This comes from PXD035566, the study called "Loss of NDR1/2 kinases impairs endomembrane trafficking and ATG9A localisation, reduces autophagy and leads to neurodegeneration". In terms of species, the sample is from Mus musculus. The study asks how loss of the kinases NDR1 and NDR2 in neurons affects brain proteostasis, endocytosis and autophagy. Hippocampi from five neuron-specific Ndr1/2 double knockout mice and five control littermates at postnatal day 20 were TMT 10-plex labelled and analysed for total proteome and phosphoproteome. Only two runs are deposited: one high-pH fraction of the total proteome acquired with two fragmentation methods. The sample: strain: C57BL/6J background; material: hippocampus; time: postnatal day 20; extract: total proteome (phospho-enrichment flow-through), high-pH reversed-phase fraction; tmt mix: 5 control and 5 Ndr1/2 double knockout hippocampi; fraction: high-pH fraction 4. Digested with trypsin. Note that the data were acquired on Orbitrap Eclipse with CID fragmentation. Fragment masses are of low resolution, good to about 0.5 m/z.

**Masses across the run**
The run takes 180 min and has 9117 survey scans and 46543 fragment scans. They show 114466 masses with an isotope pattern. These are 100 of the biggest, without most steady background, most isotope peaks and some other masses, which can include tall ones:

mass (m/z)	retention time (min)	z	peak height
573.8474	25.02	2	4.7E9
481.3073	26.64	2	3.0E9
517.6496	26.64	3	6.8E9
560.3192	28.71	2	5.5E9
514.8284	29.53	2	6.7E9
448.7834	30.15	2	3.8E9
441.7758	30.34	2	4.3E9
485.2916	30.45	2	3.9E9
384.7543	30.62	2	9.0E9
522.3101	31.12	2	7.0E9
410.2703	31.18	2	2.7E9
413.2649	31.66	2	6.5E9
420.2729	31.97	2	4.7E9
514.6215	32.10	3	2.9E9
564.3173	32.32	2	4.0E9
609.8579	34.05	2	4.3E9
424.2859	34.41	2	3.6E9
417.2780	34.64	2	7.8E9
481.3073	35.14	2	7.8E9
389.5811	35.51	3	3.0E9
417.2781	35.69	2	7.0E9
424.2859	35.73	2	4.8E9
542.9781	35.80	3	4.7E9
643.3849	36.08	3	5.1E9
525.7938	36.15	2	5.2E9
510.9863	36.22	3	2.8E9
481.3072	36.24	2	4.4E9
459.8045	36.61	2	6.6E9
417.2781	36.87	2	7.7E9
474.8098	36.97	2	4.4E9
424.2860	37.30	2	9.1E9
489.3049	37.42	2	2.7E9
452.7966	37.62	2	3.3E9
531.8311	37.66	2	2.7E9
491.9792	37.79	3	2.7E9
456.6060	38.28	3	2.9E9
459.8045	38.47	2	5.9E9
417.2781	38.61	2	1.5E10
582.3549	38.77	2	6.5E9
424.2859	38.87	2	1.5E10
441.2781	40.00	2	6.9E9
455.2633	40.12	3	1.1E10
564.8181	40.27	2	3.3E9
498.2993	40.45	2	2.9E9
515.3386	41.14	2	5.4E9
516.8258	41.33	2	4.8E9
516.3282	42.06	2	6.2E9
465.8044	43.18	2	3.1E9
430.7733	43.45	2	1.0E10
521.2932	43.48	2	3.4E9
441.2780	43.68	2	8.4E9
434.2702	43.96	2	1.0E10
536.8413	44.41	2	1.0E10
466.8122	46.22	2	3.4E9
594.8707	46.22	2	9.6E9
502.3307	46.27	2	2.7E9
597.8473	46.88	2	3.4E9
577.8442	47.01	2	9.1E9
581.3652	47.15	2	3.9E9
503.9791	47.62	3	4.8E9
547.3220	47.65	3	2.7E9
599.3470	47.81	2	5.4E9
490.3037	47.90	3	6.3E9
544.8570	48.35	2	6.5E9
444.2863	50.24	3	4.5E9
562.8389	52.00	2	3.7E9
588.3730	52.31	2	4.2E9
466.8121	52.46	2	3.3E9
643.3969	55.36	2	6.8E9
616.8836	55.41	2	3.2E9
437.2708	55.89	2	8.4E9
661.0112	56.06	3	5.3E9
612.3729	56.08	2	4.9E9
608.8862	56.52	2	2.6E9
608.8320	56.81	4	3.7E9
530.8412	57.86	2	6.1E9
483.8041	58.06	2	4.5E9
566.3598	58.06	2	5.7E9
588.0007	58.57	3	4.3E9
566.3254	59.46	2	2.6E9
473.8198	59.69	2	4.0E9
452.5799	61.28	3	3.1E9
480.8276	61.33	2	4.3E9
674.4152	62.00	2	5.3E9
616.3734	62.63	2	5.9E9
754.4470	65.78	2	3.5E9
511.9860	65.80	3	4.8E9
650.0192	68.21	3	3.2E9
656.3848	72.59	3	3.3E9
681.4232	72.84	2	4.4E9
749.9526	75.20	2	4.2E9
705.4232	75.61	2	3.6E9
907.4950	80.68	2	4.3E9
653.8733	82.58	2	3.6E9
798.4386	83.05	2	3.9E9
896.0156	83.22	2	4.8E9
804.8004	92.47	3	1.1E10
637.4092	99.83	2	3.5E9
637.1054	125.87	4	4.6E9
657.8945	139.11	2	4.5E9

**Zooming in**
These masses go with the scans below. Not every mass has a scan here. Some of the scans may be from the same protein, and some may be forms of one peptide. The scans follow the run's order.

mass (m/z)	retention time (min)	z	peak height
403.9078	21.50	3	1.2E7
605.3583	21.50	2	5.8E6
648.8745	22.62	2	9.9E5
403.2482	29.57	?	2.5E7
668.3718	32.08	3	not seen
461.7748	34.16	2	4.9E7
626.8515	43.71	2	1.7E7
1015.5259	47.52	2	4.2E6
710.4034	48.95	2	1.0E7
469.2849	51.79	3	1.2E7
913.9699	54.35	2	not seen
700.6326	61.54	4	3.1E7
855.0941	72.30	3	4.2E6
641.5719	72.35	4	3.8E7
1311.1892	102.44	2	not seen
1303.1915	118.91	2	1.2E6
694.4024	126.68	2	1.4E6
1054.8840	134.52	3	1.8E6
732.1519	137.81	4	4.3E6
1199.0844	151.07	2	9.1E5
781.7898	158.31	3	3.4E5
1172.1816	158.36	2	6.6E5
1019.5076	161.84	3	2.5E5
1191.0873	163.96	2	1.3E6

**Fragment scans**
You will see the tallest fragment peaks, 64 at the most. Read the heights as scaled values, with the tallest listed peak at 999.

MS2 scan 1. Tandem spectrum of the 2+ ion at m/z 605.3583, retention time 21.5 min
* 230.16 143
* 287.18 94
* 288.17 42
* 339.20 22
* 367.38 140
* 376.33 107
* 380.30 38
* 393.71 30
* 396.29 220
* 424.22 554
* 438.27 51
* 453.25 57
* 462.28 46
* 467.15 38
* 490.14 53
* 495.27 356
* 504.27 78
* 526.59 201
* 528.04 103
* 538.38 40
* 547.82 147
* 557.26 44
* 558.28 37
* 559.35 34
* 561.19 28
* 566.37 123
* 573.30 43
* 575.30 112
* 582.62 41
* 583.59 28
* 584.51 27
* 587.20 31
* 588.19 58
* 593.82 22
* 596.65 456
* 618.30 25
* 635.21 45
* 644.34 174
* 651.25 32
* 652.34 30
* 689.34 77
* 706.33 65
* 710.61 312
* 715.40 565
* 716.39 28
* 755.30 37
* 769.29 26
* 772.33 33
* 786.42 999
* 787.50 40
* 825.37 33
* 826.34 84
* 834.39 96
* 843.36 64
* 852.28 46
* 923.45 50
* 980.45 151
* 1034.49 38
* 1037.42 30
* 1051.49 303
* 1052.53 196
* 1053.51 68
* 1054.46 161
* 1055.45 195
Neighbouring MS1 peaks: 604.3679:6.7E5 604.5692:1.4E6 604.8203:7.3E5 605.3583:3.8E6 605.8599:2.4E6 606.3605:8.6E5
Fragment assignments:
- 376.33: y(1) +K[TMT6plex]
- 504.27: y(2) +Q
- 575.30: y(3) +A
- 786.42: y(5) +PN
- 393.71: y(5)^2
- 923.45: y(6) +H
- 462.28: y(6)^2
- 287.18: b(1) +[TMT6plex]-G
- 424.22: b(2) +H
- 635.21: b(4) +PN
- 706.33: b(5) +A
- 834.39: b(6) +Q
- 557.26: y(3)-H2O
- 618.30: b(4)-NH3
- 396.29: a(2)
- 596.65: precursor-H2O^2
- 787.50: y(5) M+1
Best match: [TMT6plex]-GHPNAQK[TMT6plex] [confident, 99%]
Source protein: UV radiation resistance-associated protein (Uvrag, Q8K245)

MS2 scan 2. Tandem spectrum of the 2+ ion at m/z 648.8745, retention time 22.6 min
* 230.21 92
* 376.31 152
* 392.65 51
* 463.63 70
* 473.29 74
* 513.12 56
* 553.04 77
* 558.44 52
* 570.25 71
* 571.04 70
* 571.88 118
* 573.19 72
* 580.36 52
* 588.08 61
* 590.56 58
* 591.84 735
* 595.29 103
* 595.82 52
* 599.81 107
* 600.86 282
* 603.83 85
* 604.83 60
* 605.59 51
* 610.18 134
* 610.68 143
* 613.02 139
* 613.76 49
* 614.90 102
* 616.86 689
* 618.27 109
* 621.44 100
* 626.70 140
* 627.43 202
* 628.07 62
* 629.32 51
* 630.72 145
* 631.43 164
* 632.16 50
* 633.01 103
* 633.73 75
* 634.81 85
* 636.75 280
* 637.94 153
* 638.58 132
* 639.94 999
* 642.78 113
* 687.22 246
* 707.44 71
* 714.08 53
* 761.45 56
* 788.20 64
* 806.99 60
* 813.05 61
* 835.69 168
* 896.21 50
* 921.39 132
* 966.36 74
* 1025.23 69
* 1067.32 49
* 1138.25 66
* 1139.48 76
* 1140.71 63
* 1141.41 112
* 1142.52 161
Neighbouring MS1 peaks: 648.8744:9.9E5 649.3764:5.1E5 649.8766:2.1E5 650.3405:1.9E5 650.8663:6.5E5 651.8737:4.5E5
Fragment assignments:
- 376.31: y(1) +K[TMT6plex]
- 513.12: y(2) +H
- 610.18: y(3) +P
- 966.36: y(7)
- 573.19: b(4)
- 687.22: b(5) +N
- 921.39: b(7) +PH
- 707.44: y(4)-NH3
- 639.94: precursor-H2O^2
Best match: [TMT6plex]-TGNANPHK[TMT6plex] [confident, 98%]
Source protein: Voltage-dependent T-type calcium channel subunit alpha (Cacna1i, E9Q7P2)

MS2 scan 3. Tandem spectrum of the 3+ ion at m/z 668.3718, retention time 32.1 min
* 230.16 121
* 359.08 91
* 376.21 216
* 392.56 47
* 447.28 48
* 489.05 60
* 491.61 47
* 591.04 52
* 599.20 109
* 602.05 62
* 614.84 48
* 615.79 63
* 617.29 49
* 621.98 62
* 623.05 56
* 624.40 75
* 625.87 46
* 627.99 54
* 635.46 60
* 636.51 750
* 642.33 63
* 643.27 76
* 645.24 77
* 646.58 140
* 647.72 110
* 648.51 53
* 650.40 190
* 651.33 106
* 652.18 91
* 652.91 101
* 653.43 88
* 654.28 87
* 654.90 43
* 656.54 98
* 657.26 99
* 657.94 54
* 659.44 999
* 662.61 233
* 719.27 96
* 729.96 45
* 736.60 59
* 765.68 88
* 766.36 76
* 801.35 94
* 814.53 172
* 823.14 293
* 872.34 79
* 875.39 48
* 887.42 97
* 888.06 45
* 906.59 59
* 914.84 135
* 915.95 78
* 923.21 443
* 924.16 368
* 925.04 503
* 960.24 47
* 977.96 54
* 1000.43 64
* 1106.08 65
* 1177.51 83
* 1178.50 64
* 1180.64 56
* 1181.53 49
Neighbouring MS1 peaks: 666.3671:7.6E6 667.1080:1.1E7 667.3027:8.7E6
Fragment assignments:
- 376.21: y(1) +K[TMT6plex]
- 875.39: y(6)
- 602.05: y(9)^2 +AQQ
- 765.68: y(13)^2
- 823.14: y(14)^2 +N
- 359.08: b(1) +[TMT6plex]-E
- 643.27: b(4) +NGL
- 801.35: b(6) +SA
- 872.34: b(7) +A
- 1000.43: b(8) +Q
- 814.53: b(14)^2
- 642.33: y(3)-H2O
- 662.61: precursor-H2O^3
Best match: [TMT6plex]-ENGLSAAQQGSAQRK[TMT6plex] [confident, 99%]
Source protein: Spire type actin nucleation factor 1 (Spire1, A0A5H1ZRL1)

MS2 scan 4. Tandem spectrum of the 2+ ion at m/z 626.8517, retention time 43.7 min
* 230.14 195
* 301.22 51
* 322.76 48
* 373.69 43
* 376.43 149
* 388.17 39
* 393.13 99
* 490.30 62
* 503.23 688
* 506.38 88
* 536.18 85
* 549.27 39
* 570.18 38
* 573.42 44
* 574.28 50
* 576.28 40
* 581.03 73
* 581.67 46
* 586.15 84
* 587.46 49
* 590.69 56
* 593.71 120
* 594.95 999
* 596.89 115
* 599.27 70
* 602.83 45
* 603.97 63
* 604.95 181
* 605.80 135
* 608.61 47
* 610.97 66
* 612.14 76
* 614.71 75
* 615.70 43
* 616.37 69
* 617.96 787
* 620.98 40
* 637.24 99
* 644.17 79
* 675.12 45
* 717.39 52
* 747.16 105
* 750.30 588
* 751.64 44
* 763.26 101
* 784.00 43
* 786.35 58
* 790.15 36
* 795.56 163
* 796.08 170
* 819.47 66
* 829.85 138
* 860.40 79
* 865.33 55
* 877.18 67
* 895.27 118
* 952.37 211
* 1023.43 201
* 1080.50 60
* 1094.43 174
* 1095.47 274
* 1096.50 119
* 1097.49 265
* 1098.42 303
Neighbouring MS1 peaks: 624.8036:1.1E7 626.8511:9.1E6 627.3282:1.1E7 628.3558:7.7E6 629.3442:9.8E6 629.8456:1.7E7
Fragment assignments:
- 536.18: y(2) +C[Carbamidomethyl]K[TMT6plex]
- 637.24: y(3) +T
- 750.30: y(4) +L
- 865.33: y(5) +D
- 952.37: y(6) +S
- 301.22: b(1) +[TMT6plex]-A
- 388.17: b(2) +S
- 503.23: b(3) +D
- 616.37: b(4) +L
- 717.39: b(5) +T
- 877.18: b(6) +C[Carbamidomethyl]
- 617.96: precursor-H2O^2
Best match: [TMT6plex]-ASDLTC[Carbamidomethyl]K[TMT6plex] [confident, 99%]
Source protein: Probable proline--tRNA ligase, mitochondrial (Pars2, Q8CFI5)

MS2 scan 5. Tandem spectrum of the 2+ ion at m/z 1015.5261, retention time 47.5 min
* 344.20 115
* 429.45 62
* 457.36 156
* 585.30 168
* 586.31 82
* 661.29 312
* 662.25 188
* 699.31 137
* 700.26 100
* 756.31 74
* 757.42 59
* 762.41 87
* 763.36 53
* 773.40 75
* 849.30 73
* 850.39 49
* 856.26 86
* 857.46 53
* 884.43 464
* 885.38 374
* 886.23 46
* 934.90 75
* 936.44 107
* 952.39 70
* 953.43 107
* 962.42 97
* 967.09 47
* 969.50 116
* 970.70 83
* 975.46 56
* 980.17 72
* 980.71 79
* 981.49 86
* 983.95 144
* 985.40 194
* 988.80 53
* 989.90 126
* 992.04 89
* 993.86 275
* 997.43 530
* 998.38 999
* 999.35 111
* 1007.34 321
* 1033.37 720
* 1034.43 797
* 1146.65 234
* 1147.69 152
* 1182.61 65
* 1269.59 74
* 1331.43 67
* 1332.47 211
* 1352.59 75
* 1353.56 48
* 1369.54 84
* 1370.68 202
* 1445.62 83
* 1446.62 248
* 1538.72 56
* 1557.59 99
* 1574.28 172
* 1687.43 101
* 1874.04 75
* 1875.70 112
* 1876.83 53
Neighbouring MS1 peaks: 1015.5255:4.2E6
Fragment assignments:
- 661.29: y(7)
- 762.41: y(8) +T
- 849.30: y(9) +S
- 936.44: y(10) +S
- 1033.37: y(11) +P
- 1146.65: y(12) +L
- 1445.62: y(15) +NGQ
- 344.20: b(1) +[TMT6plex]-N
- 457.36: b(2) +L
- 585.30: b(3) +Q
- 699.31: b(4) +N
- 756.31: b(5) +G
- 884.43: b(6) +Q
- 997.43: b(7) +L
- 1352.59: b(11)-NH3
- 429.45: a(2)
- 969.50: a(7)
- 1007.34: precursor-NH3^2
- 586.31: b(3) M+1
- 763.36: y(8) M+1
- 850.39: y(9) M+1
- 1147.69: y(12) M+1
- 1353.56: b(11)-NH3 M+1
Best match: [TMT6plex]-NLQNGQLPSSTPASSGSR [confident, 99%]
Source protein: Signal-induced proliferation-associated 1-like protein 3 (Sipa1l3, G3X9J0)

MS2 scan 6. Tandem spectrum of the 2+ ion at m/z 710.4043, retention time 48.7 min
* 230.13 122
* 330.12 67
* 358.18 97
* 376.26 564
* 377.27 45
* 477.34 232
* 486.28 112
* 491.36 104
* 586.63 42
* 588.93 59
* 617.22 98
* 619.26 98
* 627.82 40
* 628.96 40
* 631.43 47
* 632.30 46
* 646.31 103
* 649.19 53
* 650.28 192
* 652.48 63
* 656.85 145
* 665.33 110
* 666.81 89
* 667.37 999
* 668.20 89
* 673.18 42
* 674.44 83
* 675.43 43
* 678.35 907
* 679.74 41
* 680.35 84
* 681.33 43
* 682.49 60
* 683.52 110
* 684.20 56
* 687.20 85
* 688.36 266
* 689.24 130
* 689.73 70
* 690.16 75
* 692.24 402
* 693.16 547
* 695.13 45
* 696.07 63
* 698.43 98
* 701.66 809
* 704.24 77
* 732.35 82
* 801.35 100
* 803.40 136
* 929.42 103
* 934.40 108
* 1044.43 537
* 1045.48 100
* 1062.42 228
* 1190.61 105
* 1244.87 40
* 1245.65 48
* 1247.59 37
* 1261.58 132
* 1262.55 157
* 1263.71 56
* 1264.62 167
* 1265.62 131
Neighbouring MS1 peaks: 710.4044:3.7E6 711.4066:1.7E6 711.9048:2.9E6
Fragment assignments:
- 376.26: y(1) +K[TMT6plex]
- 491.36: y(2) +D
- 619.26: y(3) +Q
- 732.35: y(4) +L
- 803.40: y(5) +A
- 934.40: y(6) +M
- 1062.42: y(7) +Q
- 358.18: b(1) +[TMT6plex]-Q
- 486.28: b(2) +Q
- 617.22: b(3) +M
- 688.36: b(4) +A
- 801.35: b(5) +L
- 929.42: b(6) +Q
- 1044.43: b(7) +D
- 330.12: a(1)
- 701.66: precursor-H2O^2
- 377.27: y(1) M+1
- 689.24: b(4) M+1
Best match: [TMT6plex]-QQMALQDK[TMT6plex] [confident, 99%]
Source protein: UV radiation resistance-associated protein (Uvrag, Q8K245)

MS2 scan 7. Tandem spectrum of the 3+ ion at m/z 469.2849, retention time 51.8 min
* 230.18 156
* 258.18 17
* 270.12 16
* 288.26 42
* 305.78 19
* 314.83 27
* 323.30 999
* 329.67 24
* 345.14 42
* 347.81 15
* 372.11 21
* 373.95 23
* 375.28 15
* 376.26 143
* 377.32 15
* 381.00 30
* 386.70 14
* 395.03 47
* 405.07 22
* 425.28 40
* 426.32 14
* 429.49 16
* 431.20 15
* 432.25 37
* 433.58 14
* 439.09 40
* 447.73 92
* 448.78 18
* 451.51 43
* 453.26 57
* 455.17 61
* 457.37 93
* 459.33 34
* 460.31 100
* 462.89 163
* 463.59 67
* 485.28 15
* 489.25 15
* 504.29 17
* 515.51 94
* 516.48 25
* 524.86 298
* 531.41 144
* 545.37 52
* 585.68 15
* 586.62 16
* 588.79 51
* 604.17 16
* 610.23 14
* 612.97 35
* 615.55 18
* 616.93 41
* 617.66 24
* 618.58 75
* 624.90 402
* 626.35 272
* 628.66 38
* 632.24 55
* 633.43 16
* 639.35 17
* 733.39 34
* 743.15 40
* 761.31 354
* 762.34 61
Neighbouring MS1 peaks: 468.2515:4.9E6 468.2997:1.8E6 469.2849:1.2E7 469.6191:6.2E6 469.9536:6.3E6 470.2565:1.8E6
Fragment assignments:
- 376.26: y(1) +K[TMT6plex]
- 323.30: y(3)^2 +LR
- 531.41: y(7)^2
- 345.14: b(1) +[TMT6plex]-D
- 432.25: b(2) +S
- 545.37: b(3) +L
- 632.24: b(4) +S
- 761.31: b(5) +E
- 515.51: b(7)^2 +LR
- 377.32: y(1) M+1
- 633.43: b(4) M+1
- 762.34: b(5) M+1
Best match: [TMT6plex]-DSLSELRK[TMT6plex] [probable, 95%]
Source protein: UV radiation resistance-associated protein (Uvrag, Q8K245)

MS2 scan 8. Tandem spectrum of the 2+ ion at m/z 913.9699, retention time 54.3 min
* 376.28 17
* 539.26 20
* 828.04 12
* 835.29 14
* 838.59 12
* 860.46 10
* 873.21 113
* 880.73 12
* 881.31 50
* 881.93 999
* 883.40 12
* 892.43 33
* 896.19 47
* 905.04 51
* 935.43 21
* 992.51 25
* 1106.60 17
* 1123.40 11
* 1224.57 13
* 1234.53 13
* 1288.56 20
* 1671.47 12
Fragment assignments:
- 376.28: y(1) +K[TMT6plex]
- 539.26: y(2) +Y
- 935.43: y(6)
- 992.51: y(7) +G
- 1106.60: y(8) +N
- 835.29: b(5)
- 892.43: b(6) +G
- 1288.56: b(10)
- 905.04: precursor-H2O^2
Best match: [TMT6plex]-SM[Oxidation]EQNGPGLEYK[TMT6plex] [probable, 90%]
Source protein: Neural cell adhesion molecule L1-like protein (Chl1, P70232)

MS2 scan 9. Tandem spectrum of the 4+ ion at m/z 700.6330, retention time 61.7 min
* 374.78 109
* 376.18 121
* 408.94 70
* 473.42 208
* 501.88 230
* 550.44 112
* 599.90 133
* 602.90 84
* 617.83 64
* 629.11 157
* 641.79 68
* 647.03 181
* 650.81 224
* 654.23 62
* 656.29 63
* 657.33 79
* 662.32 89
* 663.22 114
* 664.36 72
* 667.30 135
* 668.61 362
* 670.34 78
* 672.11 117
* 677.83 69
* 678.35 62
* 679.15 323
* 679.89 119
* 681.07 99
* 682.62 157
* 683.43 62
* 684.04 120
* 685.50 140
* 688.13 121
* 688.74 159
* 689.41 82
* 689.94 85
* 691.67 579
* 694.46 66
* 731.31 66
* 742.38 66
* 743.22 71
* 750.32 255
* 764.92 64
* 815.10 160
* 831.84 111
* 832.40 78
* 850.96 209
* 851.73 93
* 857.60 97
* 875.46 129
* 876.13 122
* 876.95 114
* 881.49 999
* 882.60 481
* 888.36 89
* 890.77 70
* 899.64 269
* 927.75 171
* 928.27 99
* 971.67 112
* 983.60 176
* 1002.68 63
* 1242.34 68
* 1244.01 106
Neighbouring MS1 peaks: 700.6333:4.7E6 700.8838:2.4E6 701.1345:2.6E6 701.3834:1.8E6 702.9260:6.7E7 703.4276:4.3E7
Fragment assignments:
- 376.18: y(1) +K[TMT6plex]
- 374.78: y(4)^2 +RES
- 650.81: y(8)^2
- 850.96: y(12)^2
- 899.64: y(13)^2 +P
- 928.27: y(14)^2 +G
- 473.42: b(4)^2
- 1002.68: b(5) +G
- 501.88: b(5)^2
- 550.44: b(6)^2 +P
- 831.84: b(11)^2
- 888.36: b(12)^2 +I
- 731.31: y(4)-NH3
- 670.34: b(2)-H2O
Best match: [TMT6plex]-K[TMT6plex]TEQGPPSSEYIFERESK[TMT6plex] [confident, 99%]
Source protein: Ornithine aminotransferase, mitochondrial (Oat, P29758)

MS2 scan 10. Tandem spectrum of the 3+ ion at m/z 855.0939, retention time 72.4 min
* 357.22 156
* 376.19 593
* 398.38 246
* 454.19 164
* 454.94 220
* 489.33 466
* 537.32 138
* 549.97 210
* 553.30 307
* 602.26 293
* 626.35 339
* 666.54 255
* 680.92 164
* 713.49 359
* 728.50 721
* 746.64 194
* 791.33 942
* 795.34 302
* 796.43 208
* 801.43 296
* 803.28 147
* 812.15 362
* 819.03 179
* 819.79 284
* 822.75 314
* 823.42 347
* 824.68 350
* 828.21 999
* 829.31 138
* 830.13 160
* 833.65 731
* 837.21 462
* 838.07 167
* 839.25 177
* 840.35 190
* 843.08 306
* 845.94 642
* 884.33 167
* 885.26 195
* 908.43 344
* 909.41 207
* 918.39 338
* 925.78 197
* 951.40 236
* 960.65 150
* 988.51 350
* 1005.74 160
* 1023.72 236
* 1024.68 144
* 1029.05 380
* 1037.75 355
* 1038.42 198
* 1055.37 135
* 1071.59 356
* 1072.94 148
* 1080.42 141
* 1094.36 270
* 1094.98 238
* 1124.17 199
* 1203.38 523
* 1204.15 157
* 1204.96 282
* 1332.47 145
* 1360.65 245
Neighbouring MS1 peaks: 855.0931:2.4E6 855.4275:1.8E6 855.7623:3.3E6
Fragment assignments:
- 376.19: y(1) +K[TMT6plex]
- 489.33: y(2) +L
- 626.35: y(3) +H
- 713.49: y(4) +S
- 357.22: y(4)^2
- 988.51: y(6) +C[Carbamidomethyl]D
- 1203.38: y(8) +SQ
- 602.26: y(8)^2
- 1332.47: y(9) +E
- 746.64: y(10)^2 +C[Carbamidomethyl]
- 885.26: y(12)^2 +LY
- 1005.74: y(14)^2 +LE
- 1055.37: y(15)^2 +V
- 1124.17: y(16)^2 +H
- 454.19: b(2) +[TMT6plex]-SH
- 553.30: b(3) +V
- 795.34: b(5) +LE
- 398.38: b(5)^2
- 908.43: b(6) +L
- 454.94: b(6)^2
- 1071.59: b(7) +Y
- 1360.65: b(9) +C[Carbamidomethyl]E
- 680.92: b(9)^2
- 925.78: b(13)^2
- 1037.75: b(15)^2 +SH
- 1094.36: b(16)^2 +L
- 1029.05: b(15)-H2O^2
- 666.54: b(4) or y(9)^2
- 828.21: y(11)^2 or y(5)
- 909.41: b(6) M+1
Best match: [TMT6plex]-SHVLELYC[Carbamidomethyl]ESQC[Carbamidomethyl]DSHLK[TMT6plex] [confident, 99%]
Source protein: Neural cell adhesion molecule L1-like protein (Chl1, P70232)

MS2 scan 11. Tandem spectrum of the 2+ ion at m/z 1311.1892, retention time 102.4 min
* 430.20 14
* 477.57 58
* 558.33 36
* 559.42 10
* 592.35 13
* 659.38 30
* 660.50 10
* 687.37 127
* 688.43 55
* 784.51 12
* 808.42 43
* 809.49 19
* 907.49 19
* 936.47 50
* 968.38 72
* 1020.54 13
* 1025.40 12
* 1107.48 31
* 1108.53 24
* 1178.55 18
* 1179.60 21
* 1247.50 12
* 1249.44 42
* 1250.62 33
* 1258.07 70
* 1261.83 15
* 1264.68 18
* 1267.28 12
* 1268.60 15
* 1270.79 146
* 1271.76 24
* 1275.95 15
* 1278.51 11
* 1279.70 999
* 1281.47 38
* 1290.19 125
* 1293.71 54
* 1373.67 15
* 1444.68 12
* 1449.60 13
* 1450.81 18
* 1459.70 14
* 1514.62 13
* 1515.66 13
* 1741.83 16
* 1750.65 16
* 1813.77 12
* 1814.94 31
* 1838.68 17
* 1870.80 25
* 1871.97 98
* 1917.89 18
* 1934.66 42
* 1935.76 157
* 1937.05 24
Fragment assignments:
- 592.35: y(3) +DTK[TMT6plex]
- 808.42: y(5) +SE
- 907.49: y(6) +V
- 1020.54: y(7) +L
- 1107.48: y(8) +S
- 1249.44: y(10) +AA
- 968.38: y(17)^2
- 558.33: b(3) +[TMT6plex]-TVQ
- 687.37: b(4) +E
- 659.38: a(4)
- 559.42: b(3) M+1
- 688.43: b(4) M+1
- 809.49: y(5) M+1
- 1108.53: y(8) M+1
- 1250.62: y(10) M+1
Best match: [TMT6plex]-TVQEPPGSM[Oxidation]SIAASLVSEDTK[TMT6plex] [confident, 99%]
Source protein: RAB11-binding protein RELCH (Relch, Q148V7)

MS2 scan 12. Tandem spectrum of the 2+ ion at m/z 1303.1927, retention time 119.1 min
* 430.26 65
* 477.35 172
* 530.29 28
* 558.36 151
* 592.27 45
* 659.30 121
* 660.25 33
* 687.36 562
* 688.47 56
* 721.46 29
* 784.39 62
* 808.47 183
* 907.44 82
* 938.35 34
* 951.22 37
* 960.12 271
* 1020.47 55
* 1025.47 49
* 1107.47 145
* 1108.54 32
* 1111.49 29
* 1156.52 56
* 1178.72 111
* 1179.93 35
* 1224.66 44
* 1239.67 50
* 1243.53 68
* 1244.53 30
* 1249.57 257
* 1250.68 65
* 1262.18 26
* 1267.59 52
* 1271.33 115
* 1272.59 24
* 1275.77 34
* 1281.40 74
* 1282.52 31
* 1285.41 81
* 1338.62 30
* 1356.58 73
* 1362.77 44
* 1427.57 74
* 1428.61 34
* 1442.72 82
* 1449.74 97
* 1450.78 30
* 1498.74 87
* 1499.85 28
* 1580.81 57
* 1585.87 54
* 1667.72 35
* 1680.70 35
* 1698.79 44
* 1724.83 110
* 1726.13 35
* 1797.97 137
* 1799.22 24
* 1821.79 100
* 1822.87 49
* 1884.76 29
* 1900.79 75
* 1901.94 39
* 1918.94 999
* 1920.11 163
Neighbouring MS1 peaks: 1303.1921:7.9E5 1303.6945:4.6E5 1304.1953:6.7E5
Against scan 11, this peptide measures about 15.99 Da lighter. Shared peaks include that scan's b(3), b(4), y(3), y(5), y(6), y(7), y(8) and y(10). Moved by the same mass, divided by the ion's charge: that scan's y(17)^2 to 960.12.
Fragment assignments:
- 477.35: y(2) +TK[TMT6plex]
- 592.27: y(3) +D
- 721.46: y(4) +E
- 808.47: y(5) +S
- 907.44: y(6) +V
- 1020.47: y(7) +L
- 1107.47: y(8) +S
- 1178.72: y(9) +A
- 1249.57: y(10) +A
- 1362.77: y(11) +I
- 1449.74: y(12) +S
- 1580.81: y(13) +M
- 1667.72: y(14) +S
- 1724.83: y(15) +G
- 1821.79: y(16) +P
- 1918.94: y(17) +P
- 960.12: y(17)^2
- 430.26: b(2) +[TMT6plex]-TV
- 558.36: b(3) +Q
- 687.36: b(4) +E
- 784.39: b(5) +P
- 938.35: b(7) +PG
- 1025.47: b(8) +S
- 1156.52: b(9) +M
- 1243.53: b(10) +S
- 1356.58: b(11) +I
- 1427.57: b(12) +A
- 1498.74: b(13) +A
- 1585.87: b(14) +S
- 1698.79: b(15) +L
- 1797.97: b(16) +V
- 1884.76: b(17) +S
- 1900.79: y(17)-H2O
- 1338.62: b(11)-H2O
- 1680.70: b(15)-H2O
- 530.29: a(3)
- 659.30: a(4)
- 688.47: b(4) M+1
- 1108.54: y(8) M+1
- 1244.53: b(10) M+1
- 1250.68: y(10) M+1
- 1428.61: b(12) M+1
- 1450.78: y(12) M+1
- 1499.85: b(13) M+1
- 1822.87: y(16) M+1
- 1920.11: y(17) M+1
Best match: [TMT6plex]-TVQEPPGSMSIAASLVSEDTK[TMT6plex] [confident, 99%]
Source protein: RAB11-binding protein RELCH (Relch, Q148V7)

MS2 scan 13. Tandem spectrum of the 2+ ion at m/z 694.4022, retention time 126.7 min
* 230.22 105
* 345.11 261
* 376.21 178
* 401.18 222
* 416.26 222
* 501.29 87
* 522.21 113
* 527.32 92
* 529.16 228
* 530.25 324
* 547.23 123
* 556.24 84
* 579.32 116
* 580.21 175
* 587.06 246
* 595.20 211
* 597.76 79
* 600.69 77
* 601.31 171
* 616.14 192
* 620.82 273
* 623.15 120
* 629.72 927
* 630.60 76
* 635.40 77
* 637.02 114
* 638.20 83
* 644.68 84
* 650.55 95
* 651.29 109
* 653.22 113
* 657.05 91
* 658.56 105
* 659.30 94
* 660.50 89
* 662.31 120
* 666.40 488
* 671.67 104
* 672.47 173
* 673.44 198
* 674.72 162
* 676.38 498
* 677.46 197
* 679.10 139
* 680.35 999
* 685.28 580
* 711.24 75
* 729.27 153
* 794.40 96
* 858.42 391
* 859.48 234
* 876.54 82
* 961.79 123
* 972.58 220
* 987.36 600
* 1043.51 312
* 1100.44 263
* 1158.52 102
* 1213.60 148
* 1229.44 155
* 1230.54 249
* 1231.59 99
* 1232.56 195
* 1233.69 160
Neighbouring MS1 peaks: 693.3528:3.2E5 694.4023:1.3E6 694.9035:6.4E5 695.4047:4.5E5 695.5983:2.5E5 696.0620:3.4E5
Fragment assignments:
- 401.18: y(3) +ILR
- 530.25: y(4) +E
- 659.30: y(5) +E
- 972.58: y(8) +LSL
- 1043.51: y(9) +A
- 522.21: y(9)^2
- 345.11: b(1) +[TMT6plex]-D
- 416.26: b(2) +A
- 529.16: b(3) +L
- 616.14: b(4) +S
- 729.27: b(5) +L
- 858.42: b(6) +E
- 987.36: b(7) +E
- 1100.44: b(8) +I
- 1213.60: b(9) +L
- 711.24: b(5)-H2O
- 501.29: a(3)
- 685.28: precursor-H2O^2
Best match: [TMT6plex]-DALSLEEILR [confident, 99%]
Source protein: Spire type actin nucleation factor 1 (Spire1, A0A5H1ZRL1)

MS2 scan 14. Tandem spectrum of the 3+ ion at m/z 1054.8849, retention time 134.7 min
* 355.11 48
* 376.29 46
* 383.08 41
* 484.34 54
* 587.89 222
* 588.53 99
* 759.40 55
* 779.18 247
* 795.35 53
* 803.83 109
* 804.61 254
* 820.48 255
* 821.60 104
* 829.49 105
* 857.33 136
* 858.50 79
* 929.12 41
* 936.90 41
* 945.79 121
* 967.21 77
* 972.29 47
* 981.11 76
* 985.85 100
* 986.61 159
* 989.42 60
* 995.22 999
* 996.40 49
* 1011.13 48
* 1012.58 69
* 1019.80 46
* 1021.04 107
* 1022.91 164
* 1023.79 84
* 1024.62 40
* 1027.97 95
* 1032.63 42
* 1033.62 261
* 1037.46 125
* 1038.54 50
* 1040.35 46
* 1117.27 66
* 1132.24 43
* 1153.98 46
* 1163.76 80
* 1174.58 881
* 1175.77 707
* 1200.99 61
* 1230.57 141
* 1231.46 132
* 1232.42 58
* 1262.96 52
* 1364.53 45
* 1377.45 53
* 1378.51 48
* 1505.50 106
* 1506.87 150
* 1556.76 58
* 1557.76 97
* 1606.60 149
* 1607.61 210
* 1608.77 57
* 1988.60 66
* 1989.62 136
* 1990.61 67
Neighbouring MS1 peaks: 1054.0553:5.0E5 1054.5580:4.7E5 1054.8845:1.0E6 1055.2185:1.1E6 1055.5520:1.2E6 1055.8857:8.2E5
Fragment assignments:
- 376.29: y(1) +K[TMT6plex]
- 820.48: y(5)
- 1174.58: y(8) +PEQ
- 587.89: y(8)^2
- 1556.76: y(12)
- 779.18: y(12)^2
- 829.49: y(13)^2 +T
- 967.21: y(15)^2 +FQ
- 857.33: b(7)
- 1230.57: b(10) +PYI
- 1606.60: b(13) +FQT
- 803.83: b(13)^2
- 945.79: b(16)^2 +PEG
- 995.22: b(17)^2 +V
- 985.85: b(17)-H2O^2
- 821.60: y(5) M+1
- 858.50: b(7) M+1
- 1175.77: y(8) M+1
- 1231.46: b(10) M+1
Best match: [TMT6plex]-GAGPESEPYIFQTPEGVPEQPSFLK[TMT6plex] [probable, 90%]
Source protein: Neural cell adhesion molecule L1-like protein (Chl1, P70232)

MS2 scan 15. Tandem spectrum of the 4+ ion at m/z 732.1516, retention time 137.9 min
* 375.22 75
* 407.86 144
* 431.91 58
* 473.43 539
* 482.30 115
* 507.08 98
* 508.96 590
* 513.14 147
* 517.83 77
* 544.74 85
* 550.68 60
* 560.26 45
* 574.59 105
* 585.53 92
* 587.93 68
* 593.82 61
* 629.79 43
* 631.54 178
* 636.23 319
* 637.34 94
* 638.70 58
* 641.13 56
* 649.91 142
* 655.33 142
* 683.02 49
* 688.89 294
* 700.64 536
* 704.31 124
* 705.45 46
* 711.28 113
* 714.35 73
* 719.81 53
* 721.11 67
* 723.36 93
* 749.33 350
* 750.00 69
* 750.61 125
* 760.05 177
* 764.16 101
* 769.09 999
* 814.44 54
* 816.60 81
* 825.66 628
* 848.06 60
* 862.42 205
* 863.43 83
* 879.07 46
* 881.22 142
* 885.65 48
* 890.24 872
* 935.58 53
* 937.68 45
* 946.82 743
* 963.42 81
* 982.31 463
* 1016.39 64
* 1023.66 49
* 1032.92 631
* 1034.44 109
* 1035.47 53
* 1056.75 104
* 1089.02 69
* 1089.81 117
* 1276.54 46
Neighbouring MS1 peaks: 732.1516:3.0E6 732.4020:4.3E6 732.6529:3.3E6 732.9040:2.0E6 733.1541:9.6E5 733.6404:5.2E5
Fragment assignments:
- 407.86: y(7)^2
- 585.53: y(10)^2 +LLE
- 649.91: y(11)^2 +E
- 700.64: y(12)^2 +T
- 769.09: y(13)^2 +H
- 513.14: y(13)^3
- 825.66: y(14)^2 +L
- 550.68: y(14)^3
- 890.24: y(15)^2 +E
- 593.82: y(15)^3
- 946.82: y(16)^2 +L
- 631.54: y(16)^3
- 982.31: y(17)^2 +A
- 655.33: y(17)^3
- 1032.92: y(18)^2 +T
- 688.89: y(18)^3
- 1089.02: y(19)^2 +L
- 636.23: b(3) +[TMT6plex]-DQY
- 749.33: b(4) +L
- 862.42: b(5) +L
- 963.42: b(6) +T
- 482.30: b(6)^2
- 1034.44: b(7) +A
- 1276.54: b(9) +LE
- 879.07: b(13)^2
- 760.05: y(13)-H2O^2
- 816.60: y(14)-H2O^2
- 1023.66: y(18)-H2O^2
- 764.16: b(11)^2 or y(20)^3
- 1056.75: b(16)^2 or y(9)
- 637.34: b(3) M+1
- 863.43: b(5) M+1
- 1035.47: b(7) M+1
Best match: [TMT6plex]-DQYLLTALELHTELLESGRELPR [confident, 99%]
Source protein: RAB11-binding protein RELCH (Relch, Q148V7)

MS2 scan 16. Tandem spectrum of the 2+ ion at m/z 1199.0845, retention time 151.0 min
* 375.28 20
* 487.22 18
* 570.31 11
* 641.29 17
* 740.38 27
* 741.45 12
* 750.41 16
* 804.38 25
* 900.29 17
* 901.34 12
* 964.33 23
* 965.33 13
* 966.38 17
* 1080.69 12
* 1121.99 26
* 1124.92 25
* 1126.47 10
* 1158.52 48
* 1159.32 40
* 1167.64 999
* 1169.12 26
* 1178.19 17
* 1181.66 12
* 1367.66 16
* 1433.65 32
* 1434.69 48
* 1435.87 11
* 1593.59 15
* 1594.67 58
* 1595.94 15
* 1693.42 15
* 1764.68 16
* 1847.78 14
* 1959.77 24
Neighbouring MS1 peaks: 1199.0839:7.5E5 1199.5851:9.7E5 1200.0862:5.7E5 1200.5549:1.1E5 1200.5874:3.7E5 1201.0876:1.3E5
Fragment assignments:
- 375.28: y(3) +SLR
- 750.41: y(6) +FLD
- 966.38: y(8) +SE
- 1433.65: y(12)
- 487.22: b(2) +[TMT6plex]-QE
- 804.38: b(5) +M[Oxidation]AV
- 964.33: b(6) +C[Carbamidomethyl]
- 965.33: b(6) M+1
Best match: [TMT6plex]-QEM[Oxidation]AVC[Carbamidomethyl]PEQLSEFLDSLR [probable, 90%]
Source protein: N-terminal EF-hand calcium-binding protein 2 (Necab2, Q91ZP9)

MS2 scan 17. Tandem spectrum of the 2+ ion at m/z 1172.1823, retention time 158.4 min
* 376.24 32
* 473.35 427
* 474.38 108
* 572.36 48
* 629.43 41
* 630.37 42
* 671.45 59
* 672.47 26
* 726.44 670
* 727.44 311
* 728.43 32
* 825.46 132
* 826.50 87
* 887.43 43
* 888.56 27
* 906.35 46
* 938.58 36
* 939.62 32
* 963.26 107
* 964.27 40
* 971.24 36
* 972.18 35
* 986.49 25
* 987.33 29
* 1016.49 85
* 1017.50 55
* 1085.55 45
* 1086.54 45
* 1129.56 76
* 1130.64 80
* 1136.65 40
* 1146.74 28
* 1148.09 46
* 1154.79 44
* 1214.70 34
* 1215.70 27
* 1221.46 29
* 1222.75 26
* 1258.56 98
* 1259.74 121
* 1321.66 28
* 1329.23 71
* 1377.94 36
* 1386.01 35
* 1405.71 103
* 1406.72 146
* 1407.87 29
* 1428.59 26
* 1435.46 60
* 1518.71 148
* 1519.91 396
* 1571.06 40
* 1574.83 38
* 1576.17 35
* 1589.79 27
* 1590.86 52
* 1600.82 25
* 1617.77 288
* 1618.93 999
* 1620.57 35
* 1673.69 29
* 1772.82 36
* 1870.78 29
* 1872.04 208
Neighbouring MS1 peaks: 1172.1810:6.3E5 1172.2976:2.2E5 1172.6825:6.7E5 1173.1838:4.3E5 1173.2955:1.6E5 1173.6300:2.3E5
Fragment assignments:
- 376.24: y(1) +K[TMT6plex]
- 629.43: y(4) +GVP
- 726.44: y(5) +P
- 825.46: y(6) +V
- 938.58: y(7) +I
- 1085.55: y(8) +F
- 1214.70: y(9) +E
- 671.45: b(5)
- 887.43: b(7) +SE
- 1016.49: b(8) +E
- 1129.56: b(9) +I
- 1258.56: b(10) +E
- 1405.71: b(11) +F
- 1518.71: b(12) +I
- 1617.77: b(13) +V
- 1600.82: b(13)-NH3
- 1589.79: a(13)
- 473.35: y(2) or a(3)
- 672.47: b(5) M+1
- 727.44: y(5) M+1
- 826.50: y(6) M+1
- 888.56: b(7) M+1
- 1017.50: b(8) M+1
- 1215.70: y(9) M+1
Best match: [TMT6plex]-LGTAVSEEIEFIVPGVPK[TMT6plex] [confident, 99%]
Source protein: Neural cell adhesion molecule L1-like protein (Chl1, P70232)

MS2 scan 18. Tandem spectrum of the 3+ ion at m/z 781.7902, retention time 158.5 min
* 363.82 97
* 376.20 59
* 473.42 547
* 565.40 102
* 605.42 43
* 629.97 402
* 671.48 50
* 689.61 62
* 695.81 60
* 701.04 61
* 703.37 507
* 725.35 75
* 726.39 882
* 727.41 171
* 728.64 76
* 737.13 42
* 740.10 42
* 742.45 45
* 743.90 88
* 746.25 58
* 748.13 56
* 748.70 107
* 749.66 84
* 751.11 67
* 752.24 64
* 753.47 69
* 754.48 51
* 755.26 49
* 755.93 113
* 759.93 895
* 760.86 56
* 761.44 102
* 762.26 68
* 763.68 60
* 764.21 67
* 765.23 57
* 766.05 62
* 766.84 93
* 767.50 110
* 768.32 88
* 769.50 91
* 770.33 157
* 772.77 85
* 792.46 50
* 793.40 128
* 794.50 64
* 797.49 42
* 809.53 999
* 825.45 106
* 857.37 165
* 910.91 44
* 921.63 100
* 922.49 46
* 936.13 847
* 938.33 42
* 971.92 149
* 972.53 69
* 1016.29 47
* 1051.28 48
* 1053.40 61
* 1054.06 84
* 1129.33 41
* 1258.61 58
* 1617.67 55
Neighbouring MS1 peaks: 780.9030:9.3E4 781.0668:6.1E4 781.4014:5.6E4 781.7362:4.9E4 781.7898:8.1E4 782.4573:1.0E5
The same neutral mass as scan 17, at another charge and at about the same time. The peaks in common include scan 17's b(5), b(8), b(10), b(13), y(1), y(5) and y(6).
Fragment assignments:
- 376.20: y(1) +K[TMT6plex]
- 473.42: y(2) +P
- 726.39: y(5) +PGV
- 363.82: y(5)^2
- 825.45: y(6) +V
- 793.40: y(12)^2
- 972.53: y(16)^2
- 671.48: b(5)
- 1016.29: b(8) +SEE
- 565.40: b(9)^2 +I
- 1258.61: b(10) +E
- 629.97: b(10)^2
- 703.37: b(11)^2 +F
- 759.93: b(12)^2 +I
- 1617.67: b(13) +V
- 809.53: b(13)^2
- 936.13: b(16)^2 +PGV
- 921.63: y(7)-NH3 or y(15)^2
- 727.41: y(5) M+1
Best match: [TMT6plex]-LGTAVSEEIEFIVPGVPK[TMT6plex] [confident, 99%]
Source protein: Neural cell adhesion molecule L1-like protein (Chl1, P70232)

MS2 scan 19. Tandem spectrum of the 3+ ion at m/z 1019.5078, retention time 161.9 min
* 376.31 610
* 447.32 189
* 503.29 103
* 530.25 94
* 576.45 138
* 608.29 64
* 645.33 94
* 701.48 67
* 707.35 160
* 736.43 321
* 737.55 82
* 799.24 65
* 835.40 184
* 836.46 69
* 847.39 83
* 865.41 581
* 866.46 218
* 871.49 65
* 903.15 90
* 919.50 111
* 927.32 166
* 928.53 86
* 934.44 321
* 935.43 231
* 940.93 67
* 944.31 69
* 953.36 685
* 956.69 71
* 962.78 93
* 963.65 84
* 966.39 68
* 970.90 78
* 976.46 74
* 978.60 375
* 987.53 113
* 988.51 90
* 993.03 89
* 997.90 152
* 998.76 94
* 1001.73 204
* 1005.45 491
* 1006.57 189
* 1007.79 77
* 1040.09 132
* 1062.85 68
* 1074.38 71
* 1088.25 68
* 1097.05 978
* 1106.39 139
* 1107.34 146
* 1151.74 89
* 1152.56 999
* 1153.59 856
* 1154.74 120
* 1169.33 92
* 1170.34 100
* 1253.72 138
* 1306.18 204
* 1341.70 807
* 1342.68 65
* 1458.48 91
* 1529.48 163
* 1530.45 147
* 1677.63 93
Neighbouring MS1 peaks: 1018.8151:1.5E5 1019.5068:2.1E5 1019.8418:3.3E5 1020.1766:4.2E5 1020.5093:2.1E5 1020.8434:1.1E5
Fragment assignments:
- 376.31: y(1) +K[TMT6plex]
- 447.32: y(2) +A
- 576.45: y(3) +E
- 736.43: y(4) +C[Carbamidomethyl]
- 865.41: y(5) +E
- 978.60: y(6) +I
- 1106.39: y(7) +Q
- 1253.72: y(8) +F
- 953.36: y(13)^2
- 608.29: b(3) +[TMT6plex]-QSY
- 707.35: b(4) +V
- 835.40: b(5) +Q
- 934.44: b(6) +V
- 1005.45: b(7) +A
- 503.29: b(7)^2
- 1152.56: b(8) +F
- 976.46: b(14)^2
- 1040.09: b(15)^2 +Q
- 1097.05: b(16)^2 +I
- 847.39: y(5)-H2O
- 987.53: b(7)-H2O
- 737.55: y(4) M+1
- 836.46: b(5) M+1
- 866.46: y(5) M+1
- 935.43: b(6) M+1
- 1006.57: b(7) M+1
- 1153.59: b(8) M+1
Best match: [TMT6plex]-QSYVQVAFPFDEYFQIEC[Carbamidomethyl]EAK[TMT6plex] [confident, 99%]
Source protein: Neural cell adhesion molecule L1-like protein (Chl1, P70232)

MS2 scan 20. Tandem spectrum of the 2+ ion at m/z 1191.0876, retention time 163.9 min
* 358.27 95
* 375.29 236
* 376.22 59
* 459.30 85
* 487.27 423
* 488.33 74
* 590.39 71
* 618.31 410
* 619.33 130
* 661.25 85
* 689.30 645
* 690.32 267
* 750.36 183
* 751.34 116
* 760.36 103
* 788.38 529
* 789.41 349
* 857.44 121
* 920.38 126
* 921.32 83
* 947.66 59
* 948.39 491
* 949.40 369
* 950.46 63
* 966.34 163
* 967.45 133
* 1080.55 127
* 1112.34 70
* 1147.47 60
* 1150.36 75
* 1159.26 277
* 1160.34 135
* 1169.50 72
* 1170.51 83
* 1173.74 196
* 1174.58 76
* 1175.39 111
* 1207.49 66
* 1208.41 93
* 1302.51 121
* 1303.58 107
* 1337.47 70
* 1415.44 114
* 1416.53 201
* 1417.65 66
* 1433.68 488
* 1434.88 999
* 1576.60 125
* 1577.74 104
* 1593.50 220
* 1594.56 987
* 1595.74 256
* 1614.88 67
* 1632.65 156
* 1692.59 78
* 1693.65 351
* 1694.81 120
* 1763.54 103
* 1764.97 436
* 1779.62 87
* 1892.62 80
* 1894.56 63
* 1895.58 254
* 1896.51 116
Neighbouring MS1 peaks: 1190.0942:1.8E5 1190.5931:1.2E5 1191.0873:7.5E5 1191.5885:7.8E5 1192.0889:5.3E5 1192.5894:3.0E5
Compared with scan 16, this peptide measures about 15.99 Da lighter. The peaks in common include scan 16's b(2), y(3), y(6), y(8) and y(12). Shifted by that mass: scan 16's b(5) to 788.38, b(6) to 948.39.
Fragment assignments:
- 375.29: y(3) +SLR
- 750.36: y(6) +FLD
- 966.34: y(8) +SE
- 1207.49: y(10) +QL
- 1433.68: y(12) +PE
- 358.27: b(1) +[TMT6plex]-Q
- 487.27: b(2) +E
- 618.31: b(3) +M
- 689.30: b(4) +A
- 788.38: b(5) +V
- 948.39: b(6) +C[Carbamidomethyl]
- 1302.51: b(9) +PEQ
- 1576.60: y(13)-NH3
- 1614.88: b(12)-NH3
- 459.30: a(2)
- 590.39: a(3)
- 661.25: a(4)
- 760.36: a(5)
- 920.38: a(6)
- 376.22: y(3) M+1
- 488.33: b(2) M+1
- 619.33: b(3) M+1
- 690.32: b(4) M+1
- 751.34: y(6) M+1
- 789.41: b(5) M+1
- 949.40: b(6) M+1
- 1303.58: b(9) M+1
- 1577.74: y(13)-NH3 M+1
Best match: [TMT6plex]-QEMAVC[Carbamidomethyl]PEQLSEFLDSLR [confident, 99%]
Source protein: N-terminal EF-hand calcium-binding protein 2 (Necab2, Q91ZP9)

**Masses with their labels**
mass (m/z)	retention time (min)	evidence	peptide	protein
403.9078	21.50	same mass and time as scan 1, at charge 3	[TMT6plex]-GHPNAQK[TMT6plex]	Uvrag
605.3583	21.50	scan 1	[TMT6plex]-GHPNAQK[TMT6plex]	Uvrag
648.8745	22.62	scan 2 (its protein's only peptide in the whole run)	[TMT6plex]-TGNANPHK[TMT6plex]	Cacna1i (rests on one peptide)
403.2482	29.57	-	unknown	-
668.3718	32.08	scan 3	[TMT6plex]-ENGLSAAQQGSAQRK[TMT6plex]	Spire1
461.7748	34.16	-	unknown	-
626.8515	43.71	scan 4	[TMT6plex]-ASDLTC[Carbamidomethyl]K[TMT6plex]	Pars2
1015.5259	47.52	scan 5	[TMT6plex]-NLQNGQLPSSTPASSGSR	Sipa1l3
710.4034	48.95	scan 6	[TMT6plex]-QQMALQDK[TMT6plex]	Uvrag
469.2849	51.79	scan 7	[TMT6plex]-DSLSELRK[TMT6plex]	Uvrag
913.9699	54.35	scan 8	[TMT6plex]-SM[Oxidation]EQNGPGLEYK[TMT6plex]	Chl1
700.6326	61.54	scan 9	[TMT6plex]-K[TMT6plex]TEQGPPSSEYIFERESK[TMT6plex]	Oat
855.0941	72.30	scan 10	[TMT6plex]-SHVLELYC[Carbamidomethyl]ESQC[Carbamidomethyl]DSHLK[TMT6plex]	Chl1
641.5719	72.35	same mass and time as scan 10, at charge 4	[TMT6plex]-SHVLELYC[Carbamidomethyl]ESQC[Carbamidomethyl]DSHLK[TMT6plex]	Chl1
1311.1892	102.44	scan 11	[TMT6plex]-TVQEPPGSM[Oxidation]SIAASLVSEDTK[TMT6plex]	Relch
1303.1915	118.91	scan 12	[TMT6plex]-TVQEPPGSMSIAASLVSEDTK[TMT6plex]	Relch
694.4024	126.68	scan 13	[TMT6plex]-DALSLEEILR	Spire1
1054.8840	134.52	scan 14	[TMT6plex]-GAGPESEPYIFQTPEGVPEQPSFLK[TMT6plex]	Chl1
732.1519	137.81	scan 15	[TMT6plex]-DQYLLTALELHTELLESGRELPR	Relch
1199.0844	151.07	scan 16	[TMT6plex]-QEM[Oxidation]AVC[Carbamidomethyl]PEQLSEFLDSLR	Necab2
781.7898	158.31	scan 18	[TMT6plex]-LGTAVSEEIEFIVPGVPK[TMT6plex]	Chl1
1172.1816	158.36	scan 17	[TMT6plex]-LGTAVSEEIEFIVPGVPK[TMT6plex]	Chl1
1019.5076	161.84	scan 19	[TMT6plex]-QSYVQVAFPFDEYFQIEC[Carbamidomethyl]EAK[TMT6plex]	Chl1
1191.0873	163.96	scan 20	[TMT6plex]-QEMAVC[Carbamidomethyl]PEQLSEFLDSLR	Necab2

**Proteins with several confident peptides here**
- Scans 1, 6 and 7: 3 peptides of UV radiation resistance-associated protein (Uvrag, Q8K245). These scans cover residues 170-176, 267-274 and 290-297 of its 698 residues.
- Scans 3 and 13: 2 peptides of Spire type actin nucleation factor 1 (Spire1, A0A5H1ZRL1). These scans cover residues 22-31 and 423-437 of its 743 residues.
- Scans 8, 10, 14, 17, 18 and 19: 5 peptides of Neural cell adhesion molecule L1-like protein (Chl1, P70232). These scans cover residues 40-60, 115-132, 529-545, 737-748 and 899-923 of its 1209 residues.
- Scans 11, 12 and 15: 2 peptides of RAB11-binding protein RELCH (Relch, Q148V7). These scans cover residues 104-126 and 1171-1191 of its 1216 residues.